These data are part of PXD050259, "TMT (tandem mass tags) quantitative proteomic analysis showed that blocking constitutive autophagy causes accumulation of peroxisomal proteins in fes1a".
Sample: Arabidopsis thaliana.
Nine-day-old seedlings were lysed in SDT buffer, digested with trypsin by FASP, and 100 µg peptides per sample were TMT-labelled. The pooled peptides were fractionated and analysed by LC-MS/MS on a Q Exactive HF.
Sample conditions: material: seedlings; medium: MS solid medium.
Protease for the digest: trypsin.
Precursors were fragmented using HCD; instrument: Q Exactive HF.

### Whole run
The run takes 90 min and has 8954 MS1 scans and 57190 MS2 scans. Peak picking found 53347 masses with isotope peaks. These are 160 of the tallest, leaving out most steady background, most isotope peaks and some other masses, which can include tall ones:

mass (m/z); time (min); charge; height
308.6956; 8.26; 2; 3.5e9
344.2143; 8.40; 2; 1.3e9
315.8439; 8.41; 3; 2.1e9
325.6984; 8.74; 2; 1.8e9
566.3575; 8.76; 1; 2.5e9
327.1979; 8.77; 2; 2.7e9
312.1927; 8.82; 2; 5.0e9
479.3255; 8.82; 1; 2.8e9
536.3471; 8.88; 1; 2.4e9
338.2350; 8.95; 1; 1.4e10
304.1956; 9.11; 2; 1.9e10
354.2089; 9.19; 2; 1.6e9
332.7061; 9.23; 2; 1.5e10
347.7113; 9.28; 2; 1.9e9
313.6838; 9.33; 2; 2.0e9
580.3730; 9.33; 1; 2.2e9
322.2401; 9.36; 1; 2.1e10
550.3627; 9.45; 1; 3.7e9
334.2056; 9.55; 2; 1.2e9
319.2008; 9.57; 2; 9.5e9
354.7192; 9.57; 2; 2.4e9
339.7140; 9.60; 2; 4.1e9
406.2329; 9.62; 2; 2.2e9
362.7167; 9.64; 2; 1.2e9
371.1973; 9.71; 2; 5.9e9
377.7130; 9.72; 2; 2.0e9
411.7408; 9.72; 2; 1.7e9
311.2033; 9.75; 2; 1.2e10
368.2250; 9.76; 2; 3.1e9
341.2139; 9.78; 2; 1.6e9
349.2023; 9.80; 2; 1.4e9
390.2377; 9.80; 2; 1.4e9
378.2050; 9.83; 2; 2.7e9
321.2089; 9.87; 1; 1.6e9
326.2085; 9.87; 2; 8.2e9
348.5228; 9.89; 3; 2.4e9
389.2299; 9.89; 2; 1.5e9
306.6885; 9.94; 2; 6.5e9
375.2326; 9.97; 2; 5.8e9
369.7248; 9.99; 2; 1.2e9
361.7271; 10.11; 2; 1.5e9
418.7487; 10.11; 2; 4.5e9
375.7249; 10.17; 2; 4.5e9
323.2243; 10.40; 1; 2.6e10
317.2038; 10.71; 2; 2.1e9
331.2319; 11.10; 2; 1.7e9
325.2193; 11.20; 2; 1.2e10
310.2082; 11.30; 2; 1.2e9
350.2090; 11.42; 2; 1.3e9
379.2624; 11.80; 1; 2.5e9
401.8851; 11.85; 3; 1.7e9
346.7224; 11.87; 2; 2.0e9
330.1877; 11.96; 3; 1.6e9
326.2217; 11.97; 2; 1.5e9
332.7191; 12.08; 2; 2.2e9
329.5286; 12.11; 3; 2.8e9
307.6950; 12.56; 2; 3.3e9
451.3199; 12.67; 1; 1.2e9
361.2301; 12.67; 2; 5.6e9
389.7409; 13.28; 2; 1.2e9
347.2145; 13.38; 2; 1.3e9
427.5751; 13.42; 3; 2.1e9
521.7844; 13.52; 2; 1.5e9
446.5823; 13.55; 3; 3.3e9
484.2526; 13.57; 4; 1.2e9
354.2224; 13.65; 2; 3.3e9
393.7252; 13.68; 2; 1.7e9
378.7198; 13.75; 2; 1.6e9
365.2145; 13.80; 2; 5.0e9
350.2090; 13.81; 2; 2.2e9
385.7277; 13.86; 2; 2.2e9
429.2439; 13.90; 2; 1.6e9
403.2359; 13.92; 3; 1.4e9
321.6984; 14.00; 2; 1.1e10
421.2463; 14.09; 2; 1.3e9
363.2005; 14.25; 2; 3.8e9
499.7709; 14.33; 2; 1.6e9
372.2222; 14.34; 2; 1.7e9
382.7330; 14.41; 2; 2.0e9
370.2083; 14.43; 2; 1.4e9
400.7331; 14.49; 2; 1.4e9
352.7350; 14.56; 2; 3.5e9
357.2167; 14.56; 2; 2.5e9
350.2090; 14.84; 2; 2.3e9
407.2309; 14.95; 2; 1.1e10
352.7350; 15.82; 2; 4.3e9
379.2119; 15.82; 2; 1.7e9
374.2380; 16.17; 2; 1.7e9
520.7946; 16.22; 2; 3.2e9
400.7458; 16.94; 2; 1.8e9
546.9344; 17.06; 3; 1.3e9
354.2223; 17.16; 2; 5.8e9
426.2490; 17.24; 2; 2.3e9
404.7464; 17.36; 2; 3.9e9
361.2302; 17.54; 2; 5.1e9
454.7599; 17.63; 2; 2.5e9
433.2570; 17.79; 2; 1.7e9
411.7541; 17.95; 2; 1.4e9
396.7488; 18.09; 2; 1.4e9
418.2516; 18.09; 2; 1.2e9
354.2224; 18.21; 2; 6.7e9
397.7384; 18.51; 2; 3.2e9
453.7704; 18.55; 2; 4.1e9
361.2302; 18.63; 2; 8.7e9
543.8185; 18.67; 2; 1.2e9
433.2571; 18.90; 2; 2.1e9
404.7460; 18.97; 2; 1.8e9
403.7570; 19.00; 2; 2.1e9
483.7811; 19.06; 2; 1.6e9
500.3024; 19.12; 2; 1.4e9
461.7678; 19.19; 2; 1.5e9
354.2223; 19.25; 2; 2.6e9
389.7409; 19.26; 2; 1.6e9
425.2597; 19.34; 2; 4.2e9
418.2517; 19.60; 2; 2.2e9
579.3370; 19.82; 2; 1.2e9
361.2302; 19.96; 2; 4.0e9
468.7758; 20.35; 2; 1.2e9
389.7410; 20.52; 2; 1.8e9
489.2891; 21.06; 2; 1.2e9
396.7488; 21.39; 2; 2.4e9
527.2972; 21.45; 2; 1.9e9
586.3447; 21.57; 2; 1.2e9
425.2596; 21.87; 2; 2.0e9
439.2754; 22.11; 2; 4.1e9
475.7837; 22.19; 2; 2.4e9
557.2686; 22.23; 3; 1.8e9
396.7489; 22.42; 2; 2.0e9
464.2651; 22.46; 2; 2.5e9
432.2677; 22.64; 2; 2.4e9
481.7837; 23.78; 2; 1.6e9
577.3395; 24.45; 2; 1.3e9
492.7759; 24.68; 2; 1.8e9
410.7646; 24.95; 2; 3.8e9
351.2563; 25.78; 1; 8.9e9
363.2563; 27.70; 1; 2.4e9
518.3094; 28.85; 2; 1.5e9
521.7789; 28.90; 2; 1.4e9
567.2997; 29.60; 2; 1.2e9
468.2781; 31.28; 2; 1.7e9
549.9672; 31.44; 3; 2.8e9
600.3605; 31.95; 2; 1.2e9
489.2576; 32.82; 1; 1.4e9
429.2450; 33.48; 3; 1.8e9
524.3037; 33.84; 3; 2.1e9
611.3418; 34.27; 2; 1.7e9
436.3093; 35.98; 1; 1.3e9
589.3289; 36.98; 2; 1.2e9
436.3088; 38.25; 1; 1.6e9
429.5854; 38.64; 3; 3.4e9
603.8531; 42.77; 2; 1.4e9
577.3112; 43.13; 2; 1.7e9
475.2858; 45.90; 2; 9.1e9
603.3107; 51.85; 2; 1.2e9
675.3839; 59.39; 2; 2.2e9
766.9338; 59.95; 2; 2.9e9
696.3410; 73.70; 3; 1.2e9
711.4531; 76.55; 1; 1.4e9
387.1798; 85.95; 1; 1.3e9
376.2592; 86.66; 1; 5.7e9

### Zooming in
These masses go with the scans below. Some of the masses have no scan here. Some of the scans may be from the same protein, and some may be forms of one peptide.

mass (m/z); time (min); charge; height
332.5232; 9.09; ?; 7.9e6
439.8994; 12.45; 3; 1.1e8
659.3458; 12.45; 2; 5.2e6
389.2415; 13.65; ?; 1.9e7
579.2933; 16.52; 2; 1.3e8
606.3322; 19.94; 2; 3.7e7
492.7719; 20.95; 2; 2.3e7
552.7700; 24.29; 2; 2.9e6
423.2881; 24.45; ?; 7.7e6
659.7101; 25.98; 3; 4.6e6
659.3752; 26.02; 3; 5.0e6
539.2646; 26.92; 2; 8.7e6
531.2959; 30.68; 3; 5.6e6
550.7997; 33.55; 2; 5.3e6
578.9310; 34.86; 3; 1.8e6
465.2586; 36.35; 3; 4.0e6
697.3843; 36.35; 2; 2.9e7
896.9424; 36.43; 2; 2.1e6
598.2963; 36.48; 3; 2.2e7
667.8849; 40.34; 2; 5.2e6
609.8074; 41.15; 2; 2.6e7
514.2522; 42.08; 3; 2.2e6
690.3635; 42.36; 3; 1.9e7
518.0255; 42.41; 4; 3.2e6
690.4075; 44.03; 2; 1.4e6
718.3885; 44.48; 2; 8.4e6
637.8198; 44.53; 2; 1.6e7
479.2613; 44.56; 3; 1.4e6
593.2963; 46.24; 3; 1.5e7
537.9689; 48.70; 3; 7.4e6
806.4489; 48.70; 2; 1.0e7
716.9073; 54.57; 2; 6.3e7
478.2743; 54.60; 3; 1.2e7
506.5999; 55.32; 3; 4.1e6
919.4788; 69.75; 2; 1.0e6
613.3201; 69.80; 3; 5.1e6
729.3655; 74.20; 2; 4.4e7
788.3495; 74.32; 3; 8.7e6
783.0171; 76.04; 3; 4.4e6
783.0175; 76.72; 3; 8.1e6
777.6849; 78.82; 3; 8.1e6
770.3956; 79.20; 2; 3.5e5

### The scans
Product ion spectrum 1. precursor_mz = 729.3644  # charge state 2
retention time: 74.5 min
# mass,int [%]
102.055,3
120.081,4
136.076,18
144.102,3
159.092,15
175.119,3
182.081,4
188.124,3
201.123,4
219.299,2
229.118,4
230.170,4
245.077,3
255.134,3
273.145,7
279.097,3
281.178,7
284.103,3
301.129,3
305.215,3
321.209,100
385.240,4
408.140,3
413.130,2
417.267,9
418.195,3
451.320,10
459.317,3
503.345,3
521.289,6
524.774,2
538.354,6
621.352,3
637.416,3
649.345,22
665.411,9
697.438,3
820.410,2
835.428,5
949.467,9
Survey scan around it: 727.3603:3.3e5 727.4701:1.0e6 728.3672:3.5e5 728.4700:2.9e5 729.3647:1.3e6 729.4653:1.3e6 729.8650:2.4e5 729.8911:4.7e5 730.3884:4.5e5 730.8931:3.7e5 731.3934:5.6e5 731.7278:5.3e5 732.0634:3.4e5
Top hit: (+304.21)-SEQWNVEVY
Confidence: high, 99%
Peaks accounted for: 102.055 (imm E), 136.076 (imm Y), 159.092 (imm W), 182.081 (y(1)), 305.215 (cleaved tag), 521.289 (b(2)), 621.352 (a(3)), 649.345 (b(3)), 835.428 (b(4)), 949.467 (b(5))

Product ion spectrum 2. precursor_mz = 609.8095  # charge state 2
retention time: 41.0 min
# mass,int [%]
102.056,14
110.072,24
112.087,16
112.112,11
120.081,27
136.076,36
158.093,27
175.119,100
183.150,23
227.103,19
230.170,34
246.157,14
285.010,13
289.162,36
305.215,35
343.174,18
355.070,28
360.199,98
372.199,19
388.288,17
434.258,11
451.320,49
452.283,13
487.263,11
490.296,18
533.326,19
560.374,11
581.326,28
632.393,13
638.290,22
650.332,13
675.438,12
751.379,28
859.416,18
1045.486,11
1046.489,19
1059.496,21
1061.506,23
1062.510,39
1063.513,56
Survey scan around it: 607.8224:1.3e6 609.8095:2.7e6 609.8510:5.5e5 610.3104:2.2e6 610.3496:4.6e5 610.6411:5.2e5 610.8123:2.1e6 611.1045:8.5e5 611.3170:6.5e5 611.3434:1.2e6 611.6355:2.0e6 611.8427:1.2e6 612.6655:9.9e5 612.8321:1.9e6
Top hit: (+304.21)-FEYDNAR
Confidence: high, 99%
Peaks accounted for: 102.056 (imm E), 112.087 (imm R-NH3), 120.081 (imm F), 136.076 (imm Y), 158.093 (y(1)-NH3), 175.119 (y(1)), 246.157 (y(2)), 305.215 (cleaved tag), 343.174 (y(3)-NH3), 360.199 (y(3)), 452.283 (b(1)), 581.326 (b(2)), 638.290 (y(5)), 859.416 (b(4))

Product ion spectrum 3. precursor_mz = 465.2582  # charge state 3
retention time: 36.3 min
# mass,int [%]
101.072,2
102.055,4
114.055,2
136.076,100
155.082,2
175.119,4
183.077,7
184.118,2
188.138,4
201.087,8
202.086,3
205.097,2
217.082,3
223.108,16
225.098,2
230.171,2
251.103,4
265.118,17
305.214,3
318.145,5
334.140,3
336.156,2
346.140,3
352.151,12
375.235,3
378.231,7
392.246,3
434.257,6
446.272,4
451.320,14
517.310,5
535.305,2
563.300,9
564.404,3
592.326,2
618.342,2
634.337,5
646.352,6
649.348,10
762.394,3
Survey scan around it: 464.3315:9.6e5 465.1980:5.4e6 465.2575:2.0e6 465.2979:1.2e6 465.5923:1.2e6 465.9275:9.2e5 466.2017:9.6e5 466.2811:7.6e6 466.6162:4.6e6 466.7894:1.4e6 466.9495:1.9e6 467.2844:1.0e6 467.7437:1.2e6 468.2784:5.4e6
Top hit: (+304.21)-ETGGVEAASLR
Confidence: fairly high, 90%
Peaks accounted for: 102.055 (imm E), 175.119 (y(1)), 305.214 (cleaved tag), 375.235 (y(3)), 434.257 (b(1)), 446.272 (y(4)), 517.310 (y(5)), 535.305 (b(2)), 592.326 (b(3)), 646.352 (y(6)), 649.348 (b(4))

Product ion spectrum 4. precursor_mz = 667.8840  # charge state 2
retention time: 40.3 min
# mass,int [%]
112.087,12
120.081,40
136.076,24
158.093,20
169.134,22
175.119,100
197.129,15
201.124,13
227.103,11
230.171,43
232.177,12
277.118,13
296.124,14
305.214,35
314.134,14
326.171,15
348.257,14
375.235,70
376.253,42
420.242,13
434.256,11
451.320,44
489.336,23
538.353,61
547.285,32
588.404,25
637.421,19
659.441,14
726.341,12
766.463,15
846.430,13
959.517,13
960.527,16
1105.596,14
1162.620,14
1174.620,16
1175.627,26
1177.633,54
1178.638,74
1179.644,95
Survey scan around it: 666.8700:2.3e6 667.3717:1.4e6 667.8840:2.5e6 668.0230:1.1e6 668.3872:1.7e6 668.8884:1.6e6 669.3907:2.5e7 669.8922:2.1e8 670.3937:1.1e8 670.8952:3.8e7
Top hit: (+304.21)-AIVAEGDTVR
Confidence: high, 99%
Peaks accounted for: 112.087 (imm R-NH3), 158.093 (y(1)-NH3), 175.119 (y(1)), 305.214 (cleaved tag), 348.257 (a(1)), 375.235 (y(3)), 376.253 (b(1)), 489.336 (b(2)), 547.285 (y(5)), 588.404 (b(3)), 659.441 (b(4)), 846.430 (y(8)), 959.517 (y(9)), 960.527 (b(7))

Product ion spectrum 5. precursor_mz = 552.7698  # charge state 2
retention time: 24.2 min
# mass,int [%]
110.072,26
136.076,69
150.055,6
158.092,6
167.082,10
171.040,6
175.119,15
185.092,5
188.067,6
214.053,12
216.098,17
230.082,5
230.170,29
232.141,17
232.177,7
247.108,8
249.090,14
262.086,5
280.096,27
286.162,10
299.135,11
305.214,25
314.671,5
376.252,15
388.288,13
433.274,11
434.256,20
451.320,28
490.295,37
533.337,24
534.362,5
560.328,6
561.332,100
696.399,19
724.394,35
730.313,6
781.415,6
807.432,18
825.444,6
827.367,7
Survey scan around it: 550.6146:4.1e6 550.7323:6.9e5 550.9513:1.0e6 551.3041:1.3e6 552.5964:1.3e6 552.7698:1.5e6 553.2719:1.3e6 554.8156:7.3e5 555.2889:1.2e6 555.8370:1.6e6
Top hit: (+304.21)-AGGAYTM(+15.99)N
Confidence: high, 99%
Peaks accounted for: 136.076 (imm Y), 216.098 (y(2)-CH4SO), 249.090 (TM(+15.99) internal), 262.086 (y(2)-H2O), 280.096 (y(2)), 305.214 (cleaved tag), 376.252 (b(1)), 433.274 (b(2)), 490.295 (b(3)), 533.337 (a(4)), 561.332 (b(4)), 696.399 (a(5)), 724.394 (b(5)), 807.432 (b(6)-H2O), 825.444 (b(6))

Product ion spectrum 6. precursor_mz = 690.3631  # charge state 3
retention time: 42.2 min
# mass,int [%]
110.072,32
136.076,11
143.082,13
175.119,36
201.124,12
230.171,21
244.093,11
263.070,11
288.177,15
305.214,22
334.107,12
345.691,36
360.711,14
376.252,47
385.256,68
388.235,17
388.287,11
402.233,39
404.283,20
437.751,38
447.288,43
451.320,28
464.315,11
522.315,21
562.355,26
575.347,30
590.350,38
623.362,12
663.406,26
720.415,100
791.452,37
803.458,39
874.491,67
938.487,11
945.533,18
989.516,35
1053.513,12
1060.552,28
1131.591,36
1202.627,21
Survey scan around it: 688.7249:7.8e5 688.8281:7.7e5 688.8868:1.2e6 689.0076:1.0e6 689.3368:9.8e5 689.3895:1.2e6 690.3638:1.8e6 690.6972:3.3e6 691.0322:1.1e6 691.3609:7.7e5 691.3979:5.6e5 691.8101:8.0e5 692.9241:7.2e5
Top hit: (+304.21)-AAQDIAAADM(+15.99)APTHPIR
Confidence: high, 99%
Peaks accounted for: 110.072 (imm H), 143.082 (AA internal), 175.119 (y(1)), 244.093 (QD internal), 263.070 (DM(+15.99) internal), 305.214 (cleaved tag), 334.107 (ADM(+15.99) internal), 360.711 (y(6)^2+), 376.252 (b(1)), 385.256 (y(3)), 447.288 (b(2)), 522.315 (y(4)), 575.347 (b(3)), 623.362 (y(5)), 720.415 (y(6)), 791.452 (y(7)), 803.458 (b(5)), 874.491 (b(6)), 938.487 (y(8)), 945.533 (b(7)), 989.516 (y(9)-CH4SO), 1053.513 (y(9)), 1060.552 (y(10)-CH4SO), 1131.591 (b(9)), 1202.627 (y(12)-CH4SO)

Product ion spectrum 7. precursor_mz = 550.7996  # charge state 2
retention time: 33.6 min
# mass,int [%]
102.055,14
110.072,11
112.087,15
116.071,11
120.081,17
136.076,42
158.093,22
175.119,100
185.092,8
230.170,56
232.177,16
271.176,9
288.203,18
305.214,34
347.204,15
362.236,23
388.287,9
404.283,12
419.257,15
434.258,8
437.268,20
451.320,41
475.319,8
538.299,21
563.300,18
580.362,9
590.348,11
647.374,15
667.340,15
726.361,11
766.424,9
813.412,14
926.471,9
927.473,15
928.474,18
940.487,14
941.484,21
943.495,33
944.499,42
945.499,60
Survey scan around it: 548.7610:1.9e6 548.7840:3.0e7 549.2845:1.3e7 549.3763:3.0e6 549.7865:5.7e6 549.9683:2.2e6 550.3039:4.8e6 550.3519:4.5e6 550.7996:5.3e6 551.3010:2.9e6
Top hit: none found

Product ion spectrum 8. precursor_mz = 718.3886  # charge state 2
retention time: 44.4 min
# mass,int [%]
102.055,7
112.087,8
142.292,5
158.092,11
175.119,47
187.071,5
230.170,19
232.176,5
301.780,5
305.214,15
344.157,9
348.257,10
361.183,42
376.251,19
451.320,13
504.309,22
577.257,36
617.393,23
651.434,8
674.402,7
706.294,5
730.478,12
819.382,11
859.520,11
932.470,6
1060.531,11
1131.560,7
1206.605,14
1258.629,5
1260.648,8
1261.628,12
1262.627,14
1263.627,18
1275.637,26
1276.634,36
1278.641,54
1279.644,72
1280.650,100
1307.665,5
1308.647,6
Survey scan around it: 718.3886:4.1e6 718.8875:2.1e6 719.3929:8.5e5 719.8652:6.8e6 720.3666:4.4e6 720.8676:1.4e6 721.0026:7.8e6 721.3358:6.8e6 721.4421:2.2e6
Top hit: (+304.21)-AQILESEGER
Confidence: high, 99%
Peaks accounted for: 102.055 (imm E), 112.087 (imm R-NH3), 158.092 (y(1)-NH3), 175.119 (y(1)), 305.214 (cleaved tag), 344.157 (y(3)-NH3), 348.257 (a(1)), 361.183 (y(3)), 376.251 (b(1)), 504.309 (b(2)), 577.257 (y(5)), 617.393 (b(3)), 706.294 (y(6)), 730.478 (b(4)), 819.382 (y(7)), 859.520 (b(5)), 932.470 (y(8)), 1060.531 (y(9))

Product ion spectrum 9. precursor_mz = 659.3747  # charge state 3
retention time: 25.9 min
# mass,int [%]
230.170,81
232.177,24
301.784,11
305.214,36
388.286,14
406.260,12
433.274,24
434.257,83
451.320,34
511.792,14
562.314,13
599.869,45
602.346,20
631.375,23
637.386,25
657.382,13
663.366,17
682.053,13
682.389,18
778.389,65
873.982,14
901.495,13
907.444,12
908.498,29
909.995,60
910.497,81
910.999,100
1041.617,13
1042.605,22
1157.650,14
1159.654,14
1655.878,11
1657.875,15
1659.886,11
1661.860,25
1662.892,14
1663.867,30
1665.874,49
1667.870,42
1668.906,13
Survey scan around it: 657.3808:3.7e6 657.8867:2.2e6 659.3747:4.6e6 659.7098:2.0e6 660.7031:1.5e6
Top hit: (+304.21)-EQTN(+0.98)EK(+304.21)GEK(+304.21)
Confidence: high, 99%
Peaks accounted for: 305.214 (cleaved tag), 406.260 (a(1)), 434.257 (b(1)), 451.320 (y(1)), 562.314 (b(2)), 599.869 (y(5)^2+), 637.386 (y(3)), 657.382 (y(6)^2+), 663.366 (b(3)), 778.389 (b(4)), 907.444 (b(5))

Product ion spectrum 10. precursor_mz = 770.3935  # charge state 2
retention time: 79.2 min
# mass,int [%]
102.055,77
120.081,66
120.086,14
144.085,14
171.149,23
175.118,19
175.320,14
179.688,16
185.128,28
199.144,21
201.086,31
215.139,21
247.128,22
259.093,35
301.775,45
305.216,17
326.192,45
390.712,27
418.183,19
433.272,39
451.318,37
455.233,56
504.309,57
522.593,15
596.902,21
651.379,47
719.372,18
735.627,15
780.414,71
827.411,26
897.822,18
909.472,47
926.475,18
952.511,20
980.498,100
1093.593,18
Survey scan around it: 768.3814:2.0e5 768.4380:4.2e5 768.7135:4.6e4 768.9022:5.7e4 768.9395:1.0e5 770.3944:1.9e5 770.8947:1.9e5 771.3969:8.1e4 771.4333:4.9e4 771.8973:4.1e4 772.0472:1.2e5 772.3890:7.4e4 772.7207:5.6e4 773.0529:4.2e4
Top hit: (+304.21)-QAFEEAIAELD
Confidence: high, 99%
Peaks accounted for: 102.055 (imm E), 120.081 (imm F), 247.128 (y(2)), 305.216 (cleaved tag), 433.272 (b(1)), 504.309 (b(2)), 651.379 (b(3)), 780.414 (b(4)), 909.472 (b(5)), 980.498 (b(6)), 1093.593 (b(7))

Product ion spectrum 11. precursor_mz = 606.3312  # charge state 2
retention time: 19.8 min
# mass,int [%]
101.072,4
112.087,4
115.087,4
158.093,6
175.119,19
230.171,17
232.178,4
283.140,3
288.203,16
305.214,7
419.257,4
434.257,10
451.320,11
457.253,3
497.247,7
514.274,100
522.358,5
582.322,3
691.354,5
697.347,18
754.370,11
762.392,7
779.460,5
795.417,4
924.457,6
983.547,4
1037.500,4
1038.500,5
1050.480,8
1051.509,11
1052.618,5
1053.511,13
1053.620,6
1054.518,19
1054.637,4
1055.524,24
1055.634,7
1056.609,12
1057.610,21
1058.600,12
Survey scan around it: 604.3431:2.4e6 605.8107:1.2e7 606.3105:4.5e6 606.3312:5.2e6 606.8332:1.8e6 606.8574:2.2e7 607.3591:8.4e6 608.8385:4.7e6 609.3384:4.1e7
Top hit: (+304.21)-SSSSAAEIR
Confidence: fairly high, 90%
Peaks accounted for: 112.087 (imm R-NH3), 158.093 (y(1)-NH3), 175.119 (y(1)), 288.203 (y(2)), 305.214 (cleaved tag), 795.417 (b(6)), 924.457 (b(7))
Probably mixed in: (+304.21)-GGYDGPQGR, charge 2, m/z 605.81; its peaks: 419.257 (b(2)), 457.253 (y(4)), 514.274 (y(5)), 582.322 (b(3)), 697.347 (b(4)), 754.370 (b(5))

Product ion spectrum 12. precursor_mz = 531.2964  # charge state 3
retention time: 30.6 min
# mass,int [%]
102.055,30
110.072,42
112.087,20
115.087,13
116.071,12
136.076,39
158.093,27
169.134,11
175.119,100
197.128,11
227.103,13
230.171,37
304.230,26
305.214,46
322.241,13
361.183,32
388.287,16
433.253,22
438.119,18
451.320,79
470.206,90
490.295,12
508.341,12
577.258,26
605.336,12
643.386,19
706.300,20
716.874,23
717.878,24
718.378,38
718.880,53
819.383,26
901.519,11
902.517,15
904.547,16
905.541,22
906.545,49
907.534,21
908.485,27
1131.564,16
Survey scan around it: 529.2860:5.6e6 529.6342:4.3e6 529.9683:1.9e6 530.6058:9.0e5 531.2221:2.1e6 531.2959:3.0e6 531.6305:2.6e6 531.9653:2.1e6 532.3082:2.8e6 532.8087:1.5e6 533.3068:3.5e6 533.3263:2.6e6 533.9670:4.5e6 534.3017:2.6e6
Against scan 8, the neutral mass is about 156.10 Da heavier. Recurring here: that scan's y(1), y(3), y(5), y(6) and y(7).
Top hit: (+304.21)-RAQILESEGER
Confidence: high, 99%
Peaks accounted for: 102.055 (imm E), 112.087 (imm R-NH3), 158.093 (y(1)-NH3), 175.119 (y(1)), 305.214 (cleaved tag), 361.183 (y(3)), 577.258 (y(5)), 643.386 (b(3)-NH3), 706.300 (y(6)), 819.383 (y(7)), 1131.564 (y(10))

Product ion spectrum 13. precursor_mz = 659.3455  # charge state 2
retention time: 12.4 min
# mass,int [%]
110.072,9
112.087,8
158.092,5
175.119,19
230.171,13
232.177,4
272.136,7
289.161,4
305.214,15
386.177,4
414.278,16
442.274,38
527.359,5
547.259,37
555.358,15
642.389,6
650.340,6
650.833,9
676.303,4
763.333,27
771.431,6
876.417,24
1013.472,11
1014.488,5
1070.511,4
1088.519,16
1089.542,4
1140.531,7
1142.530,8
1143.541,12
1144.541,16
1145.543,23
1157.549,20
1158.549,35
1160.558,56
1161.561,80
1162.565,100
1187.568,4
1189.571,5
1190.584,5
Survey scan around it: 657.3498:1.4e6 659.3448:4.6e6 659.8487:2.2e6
Top hit: (+304.21)-HISEGSNNR
Confidence: high, 99%
Peaks accounted for: 110.072 (imm H), 112.087 (imm R-NH3), 158.092 (y(1)-NH3), 175.119 (y(1)), 272.136 (y(2)-NH3), 289.161 (y(2)), 305.214 (cleaved tag), 386.177 (y(3)-NH3), 414.278 (a(1)), 442.274 (b(1)), 527.359 (a(2)), 547.259 (y(5)), 555.358 (b(2)), 642.389 (b(3)), 650.340 (prec-H2O^2+), 650.833 (prec-NH3^2+), 676.303 (y(6)), 763.333 (y(7)), 771.431 (b(4)), 876.417 (y(8))

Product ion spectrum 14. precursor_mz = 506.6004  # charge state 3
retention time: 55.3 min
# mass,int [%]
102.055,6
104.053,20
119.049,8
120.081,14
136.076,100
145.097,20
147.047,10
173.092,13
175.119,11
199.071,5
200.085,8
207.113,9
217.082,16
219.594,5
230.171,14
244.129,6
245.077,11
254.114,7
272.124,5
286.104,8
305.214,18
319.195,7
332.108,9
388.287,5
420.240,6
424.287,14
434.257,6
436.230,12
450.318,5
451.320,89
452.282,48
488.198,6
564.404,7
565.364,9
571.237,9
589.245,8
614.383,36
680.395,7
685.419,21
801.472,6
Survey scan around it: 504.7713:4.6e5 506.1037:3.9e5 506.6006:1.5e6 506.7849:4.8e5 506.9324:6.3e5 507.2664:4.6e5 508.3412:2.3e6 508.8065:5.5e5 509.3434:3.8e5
Top hit: TAAEDTMIAYK(+304.21)
Confidence: low, 60%
Next best: TAAEDTMLAYK(+304.21) [very low, 35%]
These differ only by I and L, which have the same mass.
Peaks accounted for (best match): 102.055 (imm E), 104.053 (imm M), 136.076 (imm Y), 145.097 (a(2)), 173.092 (b(2)), 199.071 (DT-H2O internal), 217.082 (DT internal), 244.129 (b(3)), 245.077 (ED internal), 254.114 (AAE-H2O internal), 272.124 (AAE internal), 305.214 (cleaved tag), 451.320 (y(1)), 488.198 (b(5)), 571.237 (b(6)-H2O), 589.245 (b(6)), 614.383 (y(2)), 685.419 (y(3))

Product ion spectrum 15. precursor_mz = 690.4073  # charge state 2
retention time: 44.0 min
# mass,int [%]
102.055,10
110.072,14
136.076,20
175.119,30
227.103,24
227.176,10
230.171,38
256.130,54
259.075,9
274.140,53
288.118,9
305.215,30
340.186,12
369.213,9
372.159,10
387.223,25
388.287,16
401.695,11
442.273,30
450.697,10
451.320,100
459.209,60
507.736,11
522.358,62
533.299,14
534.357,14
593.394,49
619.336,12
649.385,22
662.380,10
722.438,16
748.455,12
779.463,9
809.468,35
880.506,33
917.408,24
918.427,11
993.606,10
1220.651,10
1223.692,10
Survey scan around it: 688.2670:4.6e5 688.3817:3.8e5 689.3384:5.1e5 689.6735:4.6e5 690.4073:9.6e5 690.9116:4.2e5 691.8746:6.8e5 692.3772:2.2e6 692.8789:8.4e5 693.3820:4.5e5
Top hit: SSVILASEAAK(+304.21)
Confidence: high, 99%
Peaks accounted for: 102.055 (imm E), 227.176 (IL internal), 256.130 (b(3)-H2O), 274.140 (b(3)), 288.118 (ASE internal), 305.215 (cleaved tag), 369.213 (b(4)-H2O), 387.223 (b(4)), 451.320 (y(1)), 522.358 (y(2)), 593.394 (y(3)), 722.438 (y(4)), 809.468 (y(5)), 880.506 (y(6))

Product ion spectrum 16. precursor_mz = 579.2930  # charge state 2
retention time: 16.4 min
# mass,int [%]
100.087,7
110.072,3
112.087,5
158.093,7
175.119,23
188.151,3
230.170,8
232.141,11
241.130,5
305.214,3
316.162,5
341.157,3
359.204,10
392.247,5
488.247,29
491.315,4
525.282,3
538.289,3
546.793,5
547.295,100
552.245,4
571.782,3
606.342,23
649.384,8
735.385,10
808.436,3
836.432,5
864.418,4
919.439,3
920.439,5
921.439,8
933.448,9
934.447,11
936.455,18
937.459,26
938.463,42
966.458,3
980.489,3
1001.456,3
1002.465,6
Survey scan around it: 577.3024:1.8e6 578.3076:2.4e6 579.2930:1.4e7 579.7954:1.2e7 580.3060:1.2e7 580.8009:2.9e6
Top hit: (+304.21)-SVDETM(+15.99)R
Confidence: high, 99%
Peaks accounted for: 112.087 (imm R-NH3), 158.093 (y(1)-NH3), 175.119 (y(1)), 305.214 (cleaved tag), 359.204 (y(3)-CH4SO), 392.247 (b(1)), 488.247 (y(4)-CH4SO), 491.315 (b(2)), 547.295 (prec-CH4SO^2+), 552.245 (y(4)), 606.342 (b(3)), 735.385 (b(4)), 808.436 (a(5)), 836.432 (b(5))

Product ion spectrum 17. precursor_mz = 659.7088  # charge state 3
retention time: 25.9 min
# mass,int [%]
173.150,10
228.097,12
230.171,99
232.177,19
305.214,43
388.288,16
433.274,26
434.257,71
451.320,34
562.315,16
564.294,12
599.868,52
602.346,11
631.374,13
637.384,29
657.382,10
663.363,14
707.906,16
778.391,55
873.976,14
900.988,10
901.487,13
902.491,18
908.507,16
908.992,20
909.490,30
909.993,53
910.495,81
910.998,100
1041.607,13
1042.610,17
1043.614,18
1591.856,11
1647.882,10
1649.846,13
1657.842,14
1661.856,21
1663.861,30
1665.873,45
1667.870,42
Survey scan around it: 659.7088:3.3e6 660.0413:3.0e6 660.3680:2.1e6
Top hit: (+304.21)-EQTN(+0.98)EK(+304.21)GEK(+304.21) picked at isotope +1
Confidence: fairly high, 90%
Peaks accounted for: 305.214 (cleaved tag), 434.257 (b(1)), 451.320 (y(1)), 562.315 (b(2)), 599.868 (y(5)^2+), 637.384 (y(3)), 657.382 (y(6)^2+), 663.363 (b(3)), 707.906 (y(7)^2+), 778.391 (b(4))

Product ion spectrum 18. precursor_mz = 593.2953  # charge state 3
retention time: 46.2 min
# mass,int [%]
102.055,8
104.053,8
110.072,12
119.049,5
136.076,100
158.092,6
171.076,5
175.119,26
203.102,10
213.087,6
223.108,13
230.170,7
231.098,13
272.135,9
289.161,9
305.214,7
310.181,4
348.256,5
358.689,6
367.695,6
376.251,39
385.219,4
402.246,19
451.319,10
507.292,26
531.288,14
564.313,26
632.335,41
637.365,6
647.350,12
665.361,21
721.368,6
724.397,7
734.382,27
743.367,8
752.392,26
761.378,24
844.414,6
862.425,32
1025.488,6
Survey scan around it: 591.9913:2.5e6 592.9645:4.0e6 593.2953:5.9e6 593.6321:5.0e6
Top hit: (+304.21)-AMGTSYTETELNR picked at isotope +1
Confidence: high, 99%
Peaks accounted for: 102.055 (imm E), 104.053 (imm M), 136.076 (imm Y), 158.092 (y(1)-NH3), 175.119 (y(1)), 203.102 (TE-CO internal), 213.087 (TE-H2O internal), 231.098 (TE internal), 272.135 (y(2)-NH3), 289.161 (y(2)), 305.214 (cleaved tag), 348.256 (a(1)), 376.251 (b(1)), 385.219 (y(3)-NH3), 402.246 (y(3)), 507.292 (b(2)), 531.288 (y(4)), 564.313 (b(3)), 632.335 (y(5)), 637.365 (a(4)), 647.350 (b(4)-H2O), 665.361 (b(4)), 724.397 (a(5)), 734.382 (b(5)-H2O), 743.367 (y(6)-H2O), 752.392 (b(5)), 761.378 (y(6)), 844.414 (y(7)-H2O), 862.425 (y(7)), 1025.488 (y(8))

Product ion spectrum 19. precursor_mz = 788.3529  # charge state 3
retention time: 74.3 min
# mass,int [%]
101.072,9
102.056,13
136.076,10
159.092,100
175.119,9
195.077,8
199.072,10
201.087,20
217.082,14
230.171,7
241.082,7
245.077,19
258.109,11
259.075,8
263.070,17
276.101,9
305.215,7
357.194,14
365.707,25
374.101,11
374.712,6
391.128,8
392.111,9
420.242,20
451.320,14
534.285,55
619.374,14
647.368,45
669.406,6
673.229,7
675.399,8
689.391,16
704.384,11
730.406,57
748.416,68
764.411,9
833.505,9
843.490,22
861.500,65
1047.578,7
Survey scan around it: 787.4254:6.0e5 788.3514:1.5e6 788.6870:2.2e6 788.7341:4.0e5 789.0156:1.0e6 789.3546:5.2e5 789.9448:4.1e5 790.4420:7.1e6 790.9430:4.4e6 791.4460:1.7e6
Top hit: (+304.21)-DNLTLWTSDM(+15.99)QEQM(+15.99)DEA
Confidence: fairly high, 90%
Peaks accounted for: 101.072 (imm Q), 102.056 (imm E), 159.092 (imm W), 201.087 (y(2)-H2O), 217.082 (DE-CO internal), 245.077 (DE internal), 258.109 (QE internal), 263.070 (DM(+15.99) internal), 276.101 (M(+15.99)Q internal), 305.215 (cleaved tag), 374.101 (M(+15.99)DE-H2O internal), 391.128 (DM(+15.99)Q internal), 392.111 (M(+15.99)DE internal), 420.242 (b(1)), 534.285 (b(2)), 619.374 (a(3)), 647.368 (b(3)), 730.406 (b(4)-H2O), 748.416 (b(4)), 833.505 (a(5)), 843.490 (b(5)-H2O), 861.500 (b(5)), 1047.578 (b(6))

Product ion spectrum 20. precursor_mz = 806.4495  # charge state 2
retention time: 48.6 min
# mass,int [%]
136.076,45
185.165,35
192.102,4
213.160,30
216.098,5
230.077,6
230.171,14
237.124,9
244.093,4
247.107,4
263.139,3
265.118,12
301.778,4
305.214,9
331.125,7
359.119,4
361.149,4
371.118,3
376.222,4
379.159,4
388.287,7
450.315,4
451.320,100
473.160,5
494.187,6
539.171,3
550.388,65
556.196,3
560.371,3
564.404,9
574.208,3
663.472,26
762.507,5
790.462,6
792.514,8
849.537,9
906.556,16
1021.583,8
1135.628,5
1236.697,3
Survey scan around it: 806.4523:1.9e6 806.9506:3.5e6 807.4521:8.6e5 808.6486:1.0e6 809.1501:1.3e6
Top hit: LVYTNDGGEIVK(+304.21)
Confidence: high, 99%
Peaks accounted for: 136.076 (imm Y), 185.165 (a(2)), 213.160 (b(2)), 216.098 (TN internal), 230.077 (ND internal), 237.124 (YT-CO internal), 244.093 (GGE internal), 247.107 (YT-H2O internal), 263.139 (VY internal), 265.118 (YT internal), 305.214 (cleaved tag), 331.125 (TND internal), 359.119 (DGGE internal), 361.149 (YTN-H2O internal), 376.222 (b(3)), 379.159 (YTN internal), 451.320 (y(1)), 494.187 (YTND internal), 550.388 (y(2)), 663.472 (y(3)), 792.514 (y(4)), 849.537 (y(5)), 906.556 (y(6)), 1021.583 (y(7)), 1135.628 (y(8))

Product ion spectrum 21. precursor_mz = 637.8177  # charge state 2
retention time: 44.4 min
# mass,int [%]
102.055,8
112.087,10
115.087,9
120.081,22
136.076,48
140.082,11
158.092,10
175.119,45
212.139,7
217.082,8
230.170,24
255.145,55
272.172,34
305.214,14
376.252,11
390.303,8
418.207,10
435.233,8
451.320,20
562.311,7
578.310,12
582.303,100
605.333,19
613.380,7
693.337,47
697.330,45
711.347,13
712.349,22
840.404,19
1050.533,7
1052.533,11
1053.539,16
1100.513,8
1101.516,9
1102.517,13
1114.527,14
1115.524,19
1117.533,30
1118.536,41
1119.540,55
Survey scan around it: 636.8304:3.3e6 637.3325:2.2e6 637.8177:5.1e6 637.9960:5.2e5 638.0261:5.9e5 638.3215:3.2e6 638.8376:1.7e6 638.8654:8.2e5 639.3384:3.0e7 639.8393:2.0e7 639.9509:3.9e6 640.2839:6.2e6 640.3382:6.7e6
Top hit: (+304.21)-ASDDFYPR
Confidence: high, 99%
Peaks accounted for: 112.087 (imm R-NH3), 120.081 (imm F), 136.076 (imm Y), 158.092 (y(1)-NH3), 175.119 (y(1)), 255.145 (y(2)-NH3), 272.172 (y(2)), 305.214 (cleaved tag), 376.252 (b(1)), 418.207 (y(3)-NH3), 435.233 (y(3)), 578.310 (b(3)), 582.303 (y(4)), 693.337 (b(4)), 697.330 (y(5)), 840.404 (b(5)), 1100.513 (b(7)), 1101.516 (b(7) 13C)

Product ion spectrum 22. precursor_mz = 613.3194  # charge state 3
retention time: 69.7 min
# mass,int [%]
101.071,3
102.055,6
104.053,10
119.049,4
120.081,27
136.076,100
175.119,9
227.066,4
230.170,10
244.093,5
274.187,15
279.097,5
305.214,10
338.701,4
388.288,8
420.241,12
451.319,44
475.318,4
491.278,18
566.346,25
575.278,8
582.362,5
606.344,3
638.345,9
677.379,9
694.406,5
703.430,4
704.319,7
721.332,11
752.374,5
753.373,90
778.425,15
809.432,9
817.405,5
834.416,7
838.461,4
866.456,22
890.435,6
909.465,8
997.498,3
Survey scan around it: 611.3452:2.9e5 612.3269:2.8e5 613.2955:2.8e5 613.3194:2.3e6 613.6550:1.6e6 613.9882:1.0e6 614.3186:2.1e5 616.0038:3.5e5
Top hit: (+304.21)-DAFDLYDQDK(+304.21)
Confidence: high, 99%
Peaks accounted for: 101.071 (imm Q), 120.081 (imm F), 136.076 (imm Y), 244.093 (DQ internal), 279.097 (YD internal), 305.214 (cleaved tag), 338.701 (y(3)-H2O^2+), 420.241 (b(1)), 451.319 (y(1)), 491.278 (b(2)), 566.346 (y(2)), 638.345 (b(3)), 677.379 (y(3)-NH3), 694.406 (y(3)), 753.373 (b(4)), 809.432 (y(4)), 838.461 (a(5)), 866.456 (b(5))

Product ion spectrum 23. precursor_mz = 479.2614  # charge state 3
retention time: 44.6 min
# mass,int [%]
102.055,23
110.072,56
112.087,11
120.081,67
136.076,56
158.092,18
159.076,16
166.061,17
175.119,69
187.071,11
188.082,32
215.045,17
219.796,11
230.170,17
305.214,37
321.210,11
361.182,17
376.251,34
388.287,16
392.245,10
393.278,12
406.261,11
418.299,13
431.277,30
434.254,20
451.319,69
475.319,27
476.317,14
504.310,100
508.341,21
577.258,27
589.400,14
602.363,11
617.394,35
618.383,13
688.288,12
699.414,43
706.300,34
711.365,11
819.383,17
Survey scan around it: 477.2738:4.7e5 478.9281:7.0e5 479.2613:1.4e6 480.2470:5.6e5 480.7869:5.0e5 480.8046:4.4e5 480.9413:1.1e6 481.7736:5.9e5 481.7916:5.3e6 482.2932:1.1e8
Same neutral mass as scan 8, at another charge and at about the same time. Shared peaks include that scan's b(1), b(2), b(3), y(1), y(3), y(5), y(6) and y(7).
Top hit: (+304.21)-AQILESEGER
Confidence: high, 99%
Peaks accounted for: 102.055 (imm E), 112.087 (imm R-NH3), 158.092 (y(1)-NH3), 175.119 (y(1)), 305.214 (cleaved tag), 361.182 (y(3)), 376.251 (b(1)), 476.317 (a(2)), 504.310 (b(2)), 577.258 (y(5)), 589.400 (a(3)), 617.394 (b(3)), 688.288 (y(6)-H2O), 706.300 (y(6)), 819.383 (y(7))

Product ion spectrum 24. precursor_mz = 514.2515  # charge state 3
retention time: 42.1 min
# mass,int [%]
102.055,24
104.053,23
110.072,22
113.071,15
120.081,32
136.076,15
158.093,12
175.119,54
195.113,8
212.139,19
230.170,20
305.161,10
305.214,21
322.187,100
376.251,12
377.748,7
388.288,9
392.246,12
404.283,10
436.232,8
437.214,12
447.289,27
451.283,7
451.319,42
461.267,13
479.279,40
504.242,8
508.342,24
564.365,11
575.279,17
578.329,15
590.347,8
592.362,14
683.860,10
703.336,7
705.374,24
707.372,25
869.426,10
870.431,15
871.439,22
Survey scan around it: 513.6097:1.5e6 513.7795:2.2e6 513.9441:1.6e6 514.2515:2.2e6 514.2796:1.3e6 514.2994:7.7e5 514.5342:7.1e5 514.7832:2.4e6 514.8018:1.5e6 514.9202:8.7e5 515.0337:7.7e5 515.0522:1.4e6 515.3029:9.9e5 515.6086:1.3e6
Top hit: (+304.21)-AAMEMQAEAER
Confidence: high, 99%
Peaks accounted for: 102.055 (imm E), 104.053 (imm M), 158.093 (y(1)-NH3), 175.119 (y(1)), 305.214 (cleaved tag), 376.251 (b(1)), 447.289 (b(2)), 504.242 (y(4)), 575.279 (y(5)), 578.329 (b(3)), 703.336 (y(6)), 707.372 (b(4))

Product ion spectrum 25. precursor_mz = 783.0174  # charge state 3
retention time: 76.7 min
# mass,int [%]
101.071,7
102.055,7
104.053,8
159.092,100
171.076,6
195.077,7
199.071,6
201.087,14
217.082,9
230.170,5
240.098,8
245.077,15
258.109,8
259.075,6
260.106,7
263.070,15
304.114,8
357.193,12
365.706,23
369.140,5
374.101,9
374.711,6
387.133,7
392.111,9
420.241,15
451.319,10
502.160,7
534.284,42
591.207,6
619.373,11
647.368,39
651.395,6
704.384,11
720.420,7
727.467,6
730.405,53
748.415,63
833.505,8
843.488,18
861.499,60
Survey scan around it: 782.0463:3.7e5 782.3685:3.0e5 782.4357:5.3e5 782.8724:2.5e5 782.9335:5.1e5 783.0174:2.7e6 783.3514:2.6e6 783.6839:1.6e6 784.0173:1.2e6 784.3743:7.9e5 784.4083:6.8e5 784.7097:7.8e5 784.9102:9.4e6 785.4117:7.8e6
Relative to scan 19, the neutral mass is about 16.01 Da lighter. Recurring here: scan 19's b(1), b(2), b(3), b(4) and b(5).
Top hit: (+304.21)-DNLTLWTSDMQEQM(+15.99)DEA
Confidence: low, 60%
Next best: (+304.21)-DNLTLWTSDM(+15.99)QEQMDEA [very low, 30%]
These differ only in where the modification sits.
Peaks accounted for (best match): 101.071 (imm Q), 102.055 (imm E), 104.053 (imm M), 159.092 (imm W), 201.087 (y(2)-H2O), 217.082 (DE-CO internal), 240.098 (QE-H2O internal), 245.077 (DE internal), 258.109 (QE internal), 260.106 (MQ internal), 263.070 (M(+15.99)D internal), 304.114 (TSD internal), 374.101 (M(+15.99)DE-H2O internal), 392.111 (M(+15.99)DE internal), 420.241 (b(1)), 534.284 (b(2)), 591.207 (y(5)-H2O), 619.373 (a(3)), 647.368 (b(3)), 720.420 (a(4)), 730.405 (b(4)-H2O), 748.415 (b(4)), 833.505 (a(5)), 843.488 (b(5)-H2O), 861.499 (b(5))

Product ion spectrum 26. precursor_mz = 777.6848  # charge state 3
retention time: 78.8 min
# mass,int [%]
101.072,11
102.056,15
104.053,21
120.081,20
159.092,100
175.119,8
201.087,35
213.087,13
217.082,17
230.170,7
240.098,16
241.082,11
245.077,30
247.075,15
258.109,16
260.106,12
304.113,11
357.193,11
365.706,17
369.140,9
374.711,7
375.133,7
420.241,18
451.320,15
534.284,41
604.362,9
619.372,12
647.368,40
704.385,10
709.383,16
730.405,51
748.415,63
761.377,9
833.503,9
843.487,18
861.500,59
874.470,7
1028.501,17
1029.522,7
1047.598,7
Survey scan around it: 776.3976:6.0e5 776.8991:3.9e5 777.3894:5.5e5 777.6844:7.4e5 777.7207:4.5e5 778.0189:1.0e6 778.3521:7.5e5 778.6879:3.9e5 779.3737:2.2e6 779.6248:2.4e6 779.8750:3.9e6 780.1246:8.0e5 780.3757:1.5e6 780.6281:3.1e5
Compared with scan 19, the neutral mass is about 32.00 Da lighter. Shared peaks include that scan's b(1), b(2), b(3), b(4) and b(5).
Top hit: (+304.21)-DNLTLWTSDMQEQMDEA
Confidence: fairly high, 90%
Peaks accounted for: 101.072 (imm Q), 102.056 (imm E), 104.053 (imm M), 159.092 (imm W), 201.087 (y(2)-H2O), 217.082 (DE-CO internal), 240.098 (QE-H2O internal), 245.077 (DE internal), 247.075 (DM internal), 258.109 (QE internal), 260.106 (MQ internal), 304.113 (TSD internal), 375.133 (DMQ internal), 420.241 (b(1)), 534.284 (b(2)), 619.372 (a(3)), 647.368 (b(3)), 730.405 (b(4)-H2O), 748.415 (b(4)), 833.503 (a(5)), 843.487 (b(5)-H2O), 861.500 (b(5))

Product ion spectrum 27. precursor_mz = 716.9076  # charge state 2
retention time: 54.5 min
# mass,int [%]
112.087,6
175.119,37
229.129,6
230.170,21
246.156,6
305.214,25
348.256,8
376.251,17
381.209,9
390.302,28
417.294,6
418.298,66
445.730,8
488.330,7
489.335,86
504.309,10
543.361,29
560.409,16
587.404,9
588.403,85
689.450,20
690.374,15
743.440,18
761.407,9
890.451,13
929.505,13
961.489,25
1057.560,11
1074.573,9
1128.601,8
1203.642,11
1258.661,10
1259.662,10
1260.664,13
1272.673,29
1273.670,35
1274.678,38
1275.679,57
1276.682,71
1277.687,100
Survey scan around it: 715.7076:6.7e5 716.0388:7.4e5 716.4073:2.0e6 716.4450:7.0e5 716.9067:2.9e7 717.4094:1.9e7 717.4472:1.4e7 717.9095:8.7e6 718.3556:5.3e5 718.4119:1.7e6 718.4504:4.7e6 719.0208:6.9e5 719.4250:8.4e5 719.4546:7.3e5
Top hit: (+304.21)-AQGEAEAILAR
Confidence: high, 99%
Peaks accounted for: 112.087 (imm R-NH3), 175.119 (y(1)), 229.129 (y(2)-NH3), 246.156 (y(2)), 305.214 (cleaved tag), 348.256 (a(1)), 376.251 (b(1)), 504.309 (b(2)), 543.361 (y(5)), 690.374 (b(4)), 743.440 (y(7)), 761.407 (b(5)), 890.451 (b(6)), 929.505 (y(9)), 961.489 (b(7)), 1057.560 (y(10)), 1074.573 (b(8))

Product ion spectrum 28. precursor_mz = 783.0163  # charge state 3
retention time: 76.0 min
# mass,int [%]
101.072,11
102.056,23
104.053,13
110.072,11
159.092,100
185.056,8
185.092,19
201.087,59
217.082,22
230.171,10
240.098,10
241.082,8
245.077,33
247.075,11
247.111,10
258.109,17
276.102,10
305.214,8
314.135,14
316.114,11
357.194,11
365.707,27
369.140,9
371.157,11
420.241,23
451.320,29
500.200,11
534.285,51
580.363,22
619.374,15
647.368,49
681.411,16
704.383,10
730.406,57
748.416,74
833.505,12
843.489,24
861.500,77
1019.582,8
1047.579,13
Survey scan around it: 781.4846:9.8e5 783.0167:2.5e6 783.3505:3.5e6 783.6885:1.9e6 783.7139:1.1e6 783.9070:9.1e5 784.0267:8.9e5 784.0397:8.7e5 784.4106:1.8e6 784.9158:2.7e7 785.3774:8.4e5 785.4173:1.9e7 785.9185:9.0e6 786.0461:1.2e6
Compared with scan 19, the neutral mass is about 16.01 Da lighter. The peaks in common include scan 19's b(1), b(2), b(3), b(4), b(5) and b(6).
Top hit: (+304.21)-DNLTLWTSDM(+15.99)QEQMDEA
Confidence: low, 55%
Next best: (+304.21)-DNLTLWTSDMQEQM(+15.99)DEA [very low, 35%]
These differ only in where the modification sits.
Peaks accounted for (best match): 101.072 (imm Q), 102.056 (imm E), 104.053 (imm M), 159.092 (imm W), 201.087 (y(2)-H2O), 217.082 (DE-CO internal), 240.098 (QE-H2O internal), 245.077 (DE internal), 247.075 (MD internal), 258.109 (QE internal), 276.102 (M(+15.99)Q internal), 305.214 (cleaved tag), 316.114 (y(3)-H2O), 420.241 (b(1)), 534.285 (b(2)), 619.374 (a(3)), 647.368 (b(3)), 730.406 (b(4)-H2O), 748.416 (b(4)), 833.505 (a(5)), 843.489 (b(5)-H2O), 861.500 (b(5)), 1019.582 (a(6)), 1047.579 (b(6))

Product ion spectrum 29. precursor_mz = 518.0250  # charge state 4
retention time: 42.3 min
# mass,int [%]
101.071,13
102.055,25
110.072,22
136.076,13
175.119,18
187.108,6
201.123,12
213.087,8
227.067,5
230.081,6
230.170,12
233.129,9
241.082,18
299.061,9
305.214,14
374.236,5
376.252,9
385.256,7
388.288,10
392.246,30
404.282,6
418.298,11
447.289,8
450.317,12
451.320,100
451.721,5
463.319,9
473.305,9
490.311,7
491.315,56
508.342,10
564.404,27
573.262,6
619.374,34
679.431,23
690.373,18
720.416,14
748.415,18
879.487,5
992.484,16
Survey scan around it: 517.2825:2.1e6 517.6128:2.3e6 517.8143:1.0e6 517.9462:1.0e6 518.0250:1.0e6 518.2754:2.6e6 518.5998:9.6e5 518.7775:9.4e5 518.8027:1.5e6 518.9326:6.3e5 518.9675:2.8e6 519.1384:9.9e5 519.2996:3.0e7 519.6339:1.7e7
Same neutral mass as scan 6, in a different charge state and at about the same time. Recurring here: scan 6's b(1), b(2), y(1), y(3) and y(6).
Top hit: (+304.21)-AAQDIAAADM(+15.99)APTHPIR
Confidence: fairly high, 90%
Peaks accounted for: 101.071 (imm Q), 110.072 (imm H), 175.119 (y(1)), 305.214 (cleaved tag), 376.252 (b(1)), 385.256 (y(3)), 447.289 (b(2)), 690.373 (b(4)), 720.416 (y(6))

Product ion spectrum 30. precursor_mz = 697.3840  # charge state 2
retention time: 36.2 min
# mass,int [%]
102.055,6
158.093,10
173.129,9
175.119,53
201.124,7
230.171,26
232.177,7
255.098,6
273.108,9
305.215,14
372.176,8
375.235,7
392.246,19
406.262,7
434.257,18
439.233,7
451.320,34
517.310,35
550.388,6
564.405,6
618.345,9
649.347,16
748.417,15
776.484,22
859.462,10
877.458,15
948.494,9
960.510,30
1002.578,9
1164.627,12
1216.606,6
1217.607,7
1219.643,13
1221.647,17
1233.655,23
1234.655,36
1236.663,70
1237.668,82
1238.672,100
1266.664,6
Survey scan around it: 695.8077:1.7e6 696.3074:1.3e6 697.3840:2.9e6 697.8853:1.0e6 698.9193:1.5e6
Same neutral mass as scan 3, in a different charge state and at about the same time. The peaks in common include scan 3's b(1), b(4), y(1), y(3) and y(5).
Top hit: (+304.21)-ETGGVEAASLR
Confidence: high, 99%
Peaks accounted for: 102.055 (imm E), 158.093 (y(1)-NH3), 175.119 (y(1)), 305.215 (cleaved tag), 375.235 (y(3)), 406.262 (a(1)), 434.257 (b(1)), 517.310 (y(5)), 649.347 (b(4)), 748.417 (b(5)), 859.462 (y(9)), 877.458 (b(6)), 948.494 (b(7)), 960.510 (y(10)), 1219.643 (b(10))

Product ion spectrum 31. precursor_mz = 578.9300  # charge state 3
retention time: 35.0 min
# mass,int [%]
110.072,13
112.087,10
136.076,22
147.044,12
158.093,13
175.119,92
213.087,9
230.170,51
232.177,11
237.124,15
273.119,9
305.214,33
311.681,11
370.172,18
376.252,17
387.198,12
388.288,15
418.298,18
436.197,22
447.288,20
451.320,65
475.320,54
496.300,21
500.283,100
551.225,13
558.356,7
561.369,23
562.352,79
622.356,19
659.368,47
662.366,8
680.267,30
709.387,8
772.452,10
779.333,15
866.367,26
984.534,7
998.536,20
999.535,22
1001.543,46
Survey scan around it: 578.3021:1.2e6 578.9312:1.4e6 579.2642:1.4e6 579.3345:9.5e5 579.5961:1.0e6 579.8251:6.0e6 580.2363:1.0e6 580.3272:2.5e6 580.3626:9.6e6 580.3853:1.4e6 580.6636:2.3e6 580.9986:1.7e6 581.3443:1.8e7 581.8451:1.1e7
Top hit: (+304.21)-LGM(+15.99)SC(+57.02)SVEDC(+57.02)TR
Confidence: high, 99%
Peaks accounted for: 112.087 (imm R-NH3), 158.093 (y(1)-NH3), 175.119 (y(1)), 305.214 (cleaved tag), 418.298 (b(1)), 436.197 (y(3)), 475.320 (b(2)), 551.225 (y(4)), 558.356 (b(3)-CH4SO), 622.356 (b(3)), 680.267 (y(5)), 709.387 (b(4)), 779.333 (y(6)), 866.367 (y(7))

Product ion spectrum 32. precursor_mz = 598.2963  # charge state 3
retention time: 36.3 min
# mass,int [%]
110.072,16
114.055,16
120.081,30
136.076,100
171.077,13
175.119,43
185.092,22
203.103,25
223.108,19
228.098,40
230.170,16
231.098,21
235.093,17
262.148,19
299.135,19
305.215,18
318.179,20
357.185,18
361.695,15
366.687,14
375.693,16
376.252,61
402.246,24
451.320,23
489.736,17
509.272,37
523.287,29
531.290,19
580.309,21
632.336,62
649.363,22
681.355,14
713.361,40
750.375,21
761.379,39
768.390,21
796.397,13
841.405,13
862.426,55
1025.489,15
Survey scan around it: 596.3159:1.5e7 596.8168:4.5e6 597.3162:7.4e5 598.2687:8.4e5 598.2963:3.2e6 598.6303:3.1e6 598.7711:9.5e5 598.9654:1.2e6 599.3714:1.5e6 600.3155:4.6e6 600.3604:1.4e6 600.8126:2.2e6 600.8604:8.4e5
Top hit: (+304.21)-AM(+15.99)GTSYTETELNR
Confidence: high, 99%
Peaks accounted for: 136.076 (imm Y), 175.119 (y(1)), 203.103 (TE-CO internal), 231.098 (TE internal), 305.215 (cleaved tag), 376.252 (b(1)), 402.246 (y(3)), 523.287 (b(2)), 531.290 (y(4)), 580.309 (b(3)), 632.336 (y(5)), 681.355 (b(4)), 750.375 (b(5)-H2O), 761.379 (y(6)), 768.390 (b(5)), 862.426 (y(7)), 1025.489 (y(8))

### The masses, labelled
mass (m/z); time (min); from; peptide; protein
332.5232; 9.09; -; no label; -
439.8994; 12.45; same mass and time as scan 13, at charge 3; (+304.21)-HISEGSNNR; hypothetical protein (A0A7G2F177)
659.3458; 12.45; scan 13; (+304.21)-HISEGSNNR; hypothetical protein (A0A7G2F177)
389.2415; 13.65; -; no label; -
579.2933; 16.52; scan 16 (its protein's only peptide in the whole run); (+304.21)-SVDETM(+15.99)R; BAS1 (or a close relative) (rests on one peptide)
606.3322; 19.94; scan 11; (+304.21)-SSSSAAEIR; CML27
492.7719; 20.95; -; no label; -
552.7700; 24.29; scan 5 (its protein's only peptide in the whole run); (+304.21)-AGGAYTM(+15.99)N; RPL37AC (or a close relative) (rests on one peptide)
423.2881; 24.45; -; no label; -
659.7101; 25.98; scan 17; (+304.21)-EQTN(+0.98)EK(+304.21)GEK(+304.21) picked at isotope +1; LFNR1
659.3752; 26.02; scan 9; (+304.21)-EQTN(+0.98)EK(+304.21)GEK(+304.21); LFNR1
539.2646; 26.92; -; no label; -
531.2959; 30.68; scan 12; (+304.21)-RAQILESEGER; hypothetical protein (A0A7G2F177)
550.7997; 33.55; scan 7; no label; -
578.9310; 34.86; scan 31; (+304.21)-LGM(+15.99)SC(+57.02)SVEDC(+57.02)TR; CML27
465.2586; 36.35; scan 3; (+304.21)-ETGGVEAASLR; hypothetical protein (A0A7G2F177)
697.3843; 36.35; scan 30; (+304.21)-ETGGVEAASLR; hypothetical protein (A0A7G2F177)
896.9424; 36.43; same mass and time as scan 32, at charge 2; (+304.21)-AM(+15.99)GTSYTETELNR; CML27
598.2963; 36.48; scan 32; (+304.21)-AM(+15.99)GTSYTETELNR; CML27
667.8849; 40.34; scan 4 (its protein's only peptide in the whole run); (+304.21)-AIVAEGDTVR; PUB43 (or a close relative) (rests on one peptide)
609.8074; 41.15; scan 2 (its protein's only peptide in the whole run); (+304.21)-FEYDNAR; LPPG (rests on one peptide)
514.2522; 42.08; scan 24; (+304.21)-AAMEMQAEAER; hypothetical protein (A0A7G2F177)
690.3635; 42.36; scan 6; (+304.21)-AAQDIAAADM(+15.99)APTHPIR; GRF6
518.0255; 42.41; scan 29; (+304.21)-AAQDIAAADM(+15.99)APTHPIR; GRF6
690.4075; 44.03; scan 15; SSVILASEAAK(+304.21); hypothetical protein (A0A7G2F177)
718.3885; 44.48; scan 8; (+304.21)-AQILESEGER; hypothetical protein (A0A7G2F177)
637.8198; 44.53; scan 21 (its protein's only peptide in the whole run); (+304.21)-ASDDFYPR; RFS6 (or a close relative) (rests on one peptide)
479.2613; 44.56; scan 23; (+304.21)-AQILESEGER; hypothetical protein (A0A7G2F177)
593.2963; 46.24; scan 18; (+304.21)-AMGTSYTETELNR picked at isotope +1; CML27
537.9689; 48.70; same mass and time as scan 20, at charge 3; LVYTNDGGEIVK(+304.21); LFNR1
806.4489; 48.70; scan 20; LVYTNDGGEIVK(+304.21); LFNR1
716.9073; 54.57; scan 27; (+304.21)-AQGEAEAILAR; hypothetical protein (A0A7G2F177)
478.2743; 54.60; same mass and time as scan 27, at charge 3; (+304.21)-AQGEAEAILAR; hypothetical protein (A0A7G2F177)
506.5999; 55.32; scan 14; TAAEDTMIAYK(+304.21) (I or L uncertain); GRF6 (or a close relative)
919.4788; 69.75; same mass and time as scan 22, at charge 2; (+304.21)-DAFDLYDQDK(+304.21); CML27
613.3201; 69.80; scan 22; (+304.21)-DAFDLYDQDK(+304.21); CML27
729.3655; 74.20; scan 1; (+304.21)-SEQWNVEVY; LFNR1
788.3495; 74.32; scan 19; (+304.21)-DNLTLWTSDM(+15.99)QEQM(+15.99)DEA; GRF6 (or a close relative)
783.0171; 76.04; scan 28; (+304.21)-DNLTLWTSDM(+15.99)QEQMDEA (site uncertain); GRF6 (or a close relative)
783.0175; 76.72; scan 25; (+304.21)-DNLTLWTSDMQEQM(+15.99)DEA (site uncertain); GRF6 (or a close relative)
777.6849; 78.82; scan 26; (+304.21)-DNLTLWTSDMQEQMDEA; GRF6 (or a close relative)
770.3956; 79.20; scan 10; (+304.21)-QAFEEAIAELD; GRF6 (or a close relative)

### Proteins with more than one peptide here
- Scans 1, 9, 17 and 20: 3 peptides of Ferredoxin--NADP reductase, leaf isozyme 1, chloroplastic (LFNR1, Q9FKW6). These scans cover residues 164-175, 282-290 and 352-360 of its 360 residues.
- Scans 3, 8, 12, 13, 15, 23, 24, 27 and 30: 7 peptides of hypothetical protein (AT9943_LOCUS16861, A0A7G2F177). These scans cover residues 213-223, 226-236, 248-258, 265-275, 292-302 and 374-382 of its 589 residues.
- Scans 6, 10, 14, 19, 25, 26, 28 and 29: 4 peptides of 14-3-3-like protein G-BOX factor 14 lambda (GRF6, P48349). These scans cover residues 149-176, 203-213 and 232-248 of its 248 residues. 3 of the peptides could also come from a close relative.
- Scans 11, 18, 22, 31 and 32: 4 peptides of Probable calcium-binding protein CML27 (CML27, Q9LE22). These scans cover residues 50-62, 86-104 and 120-131 of its 170 residues.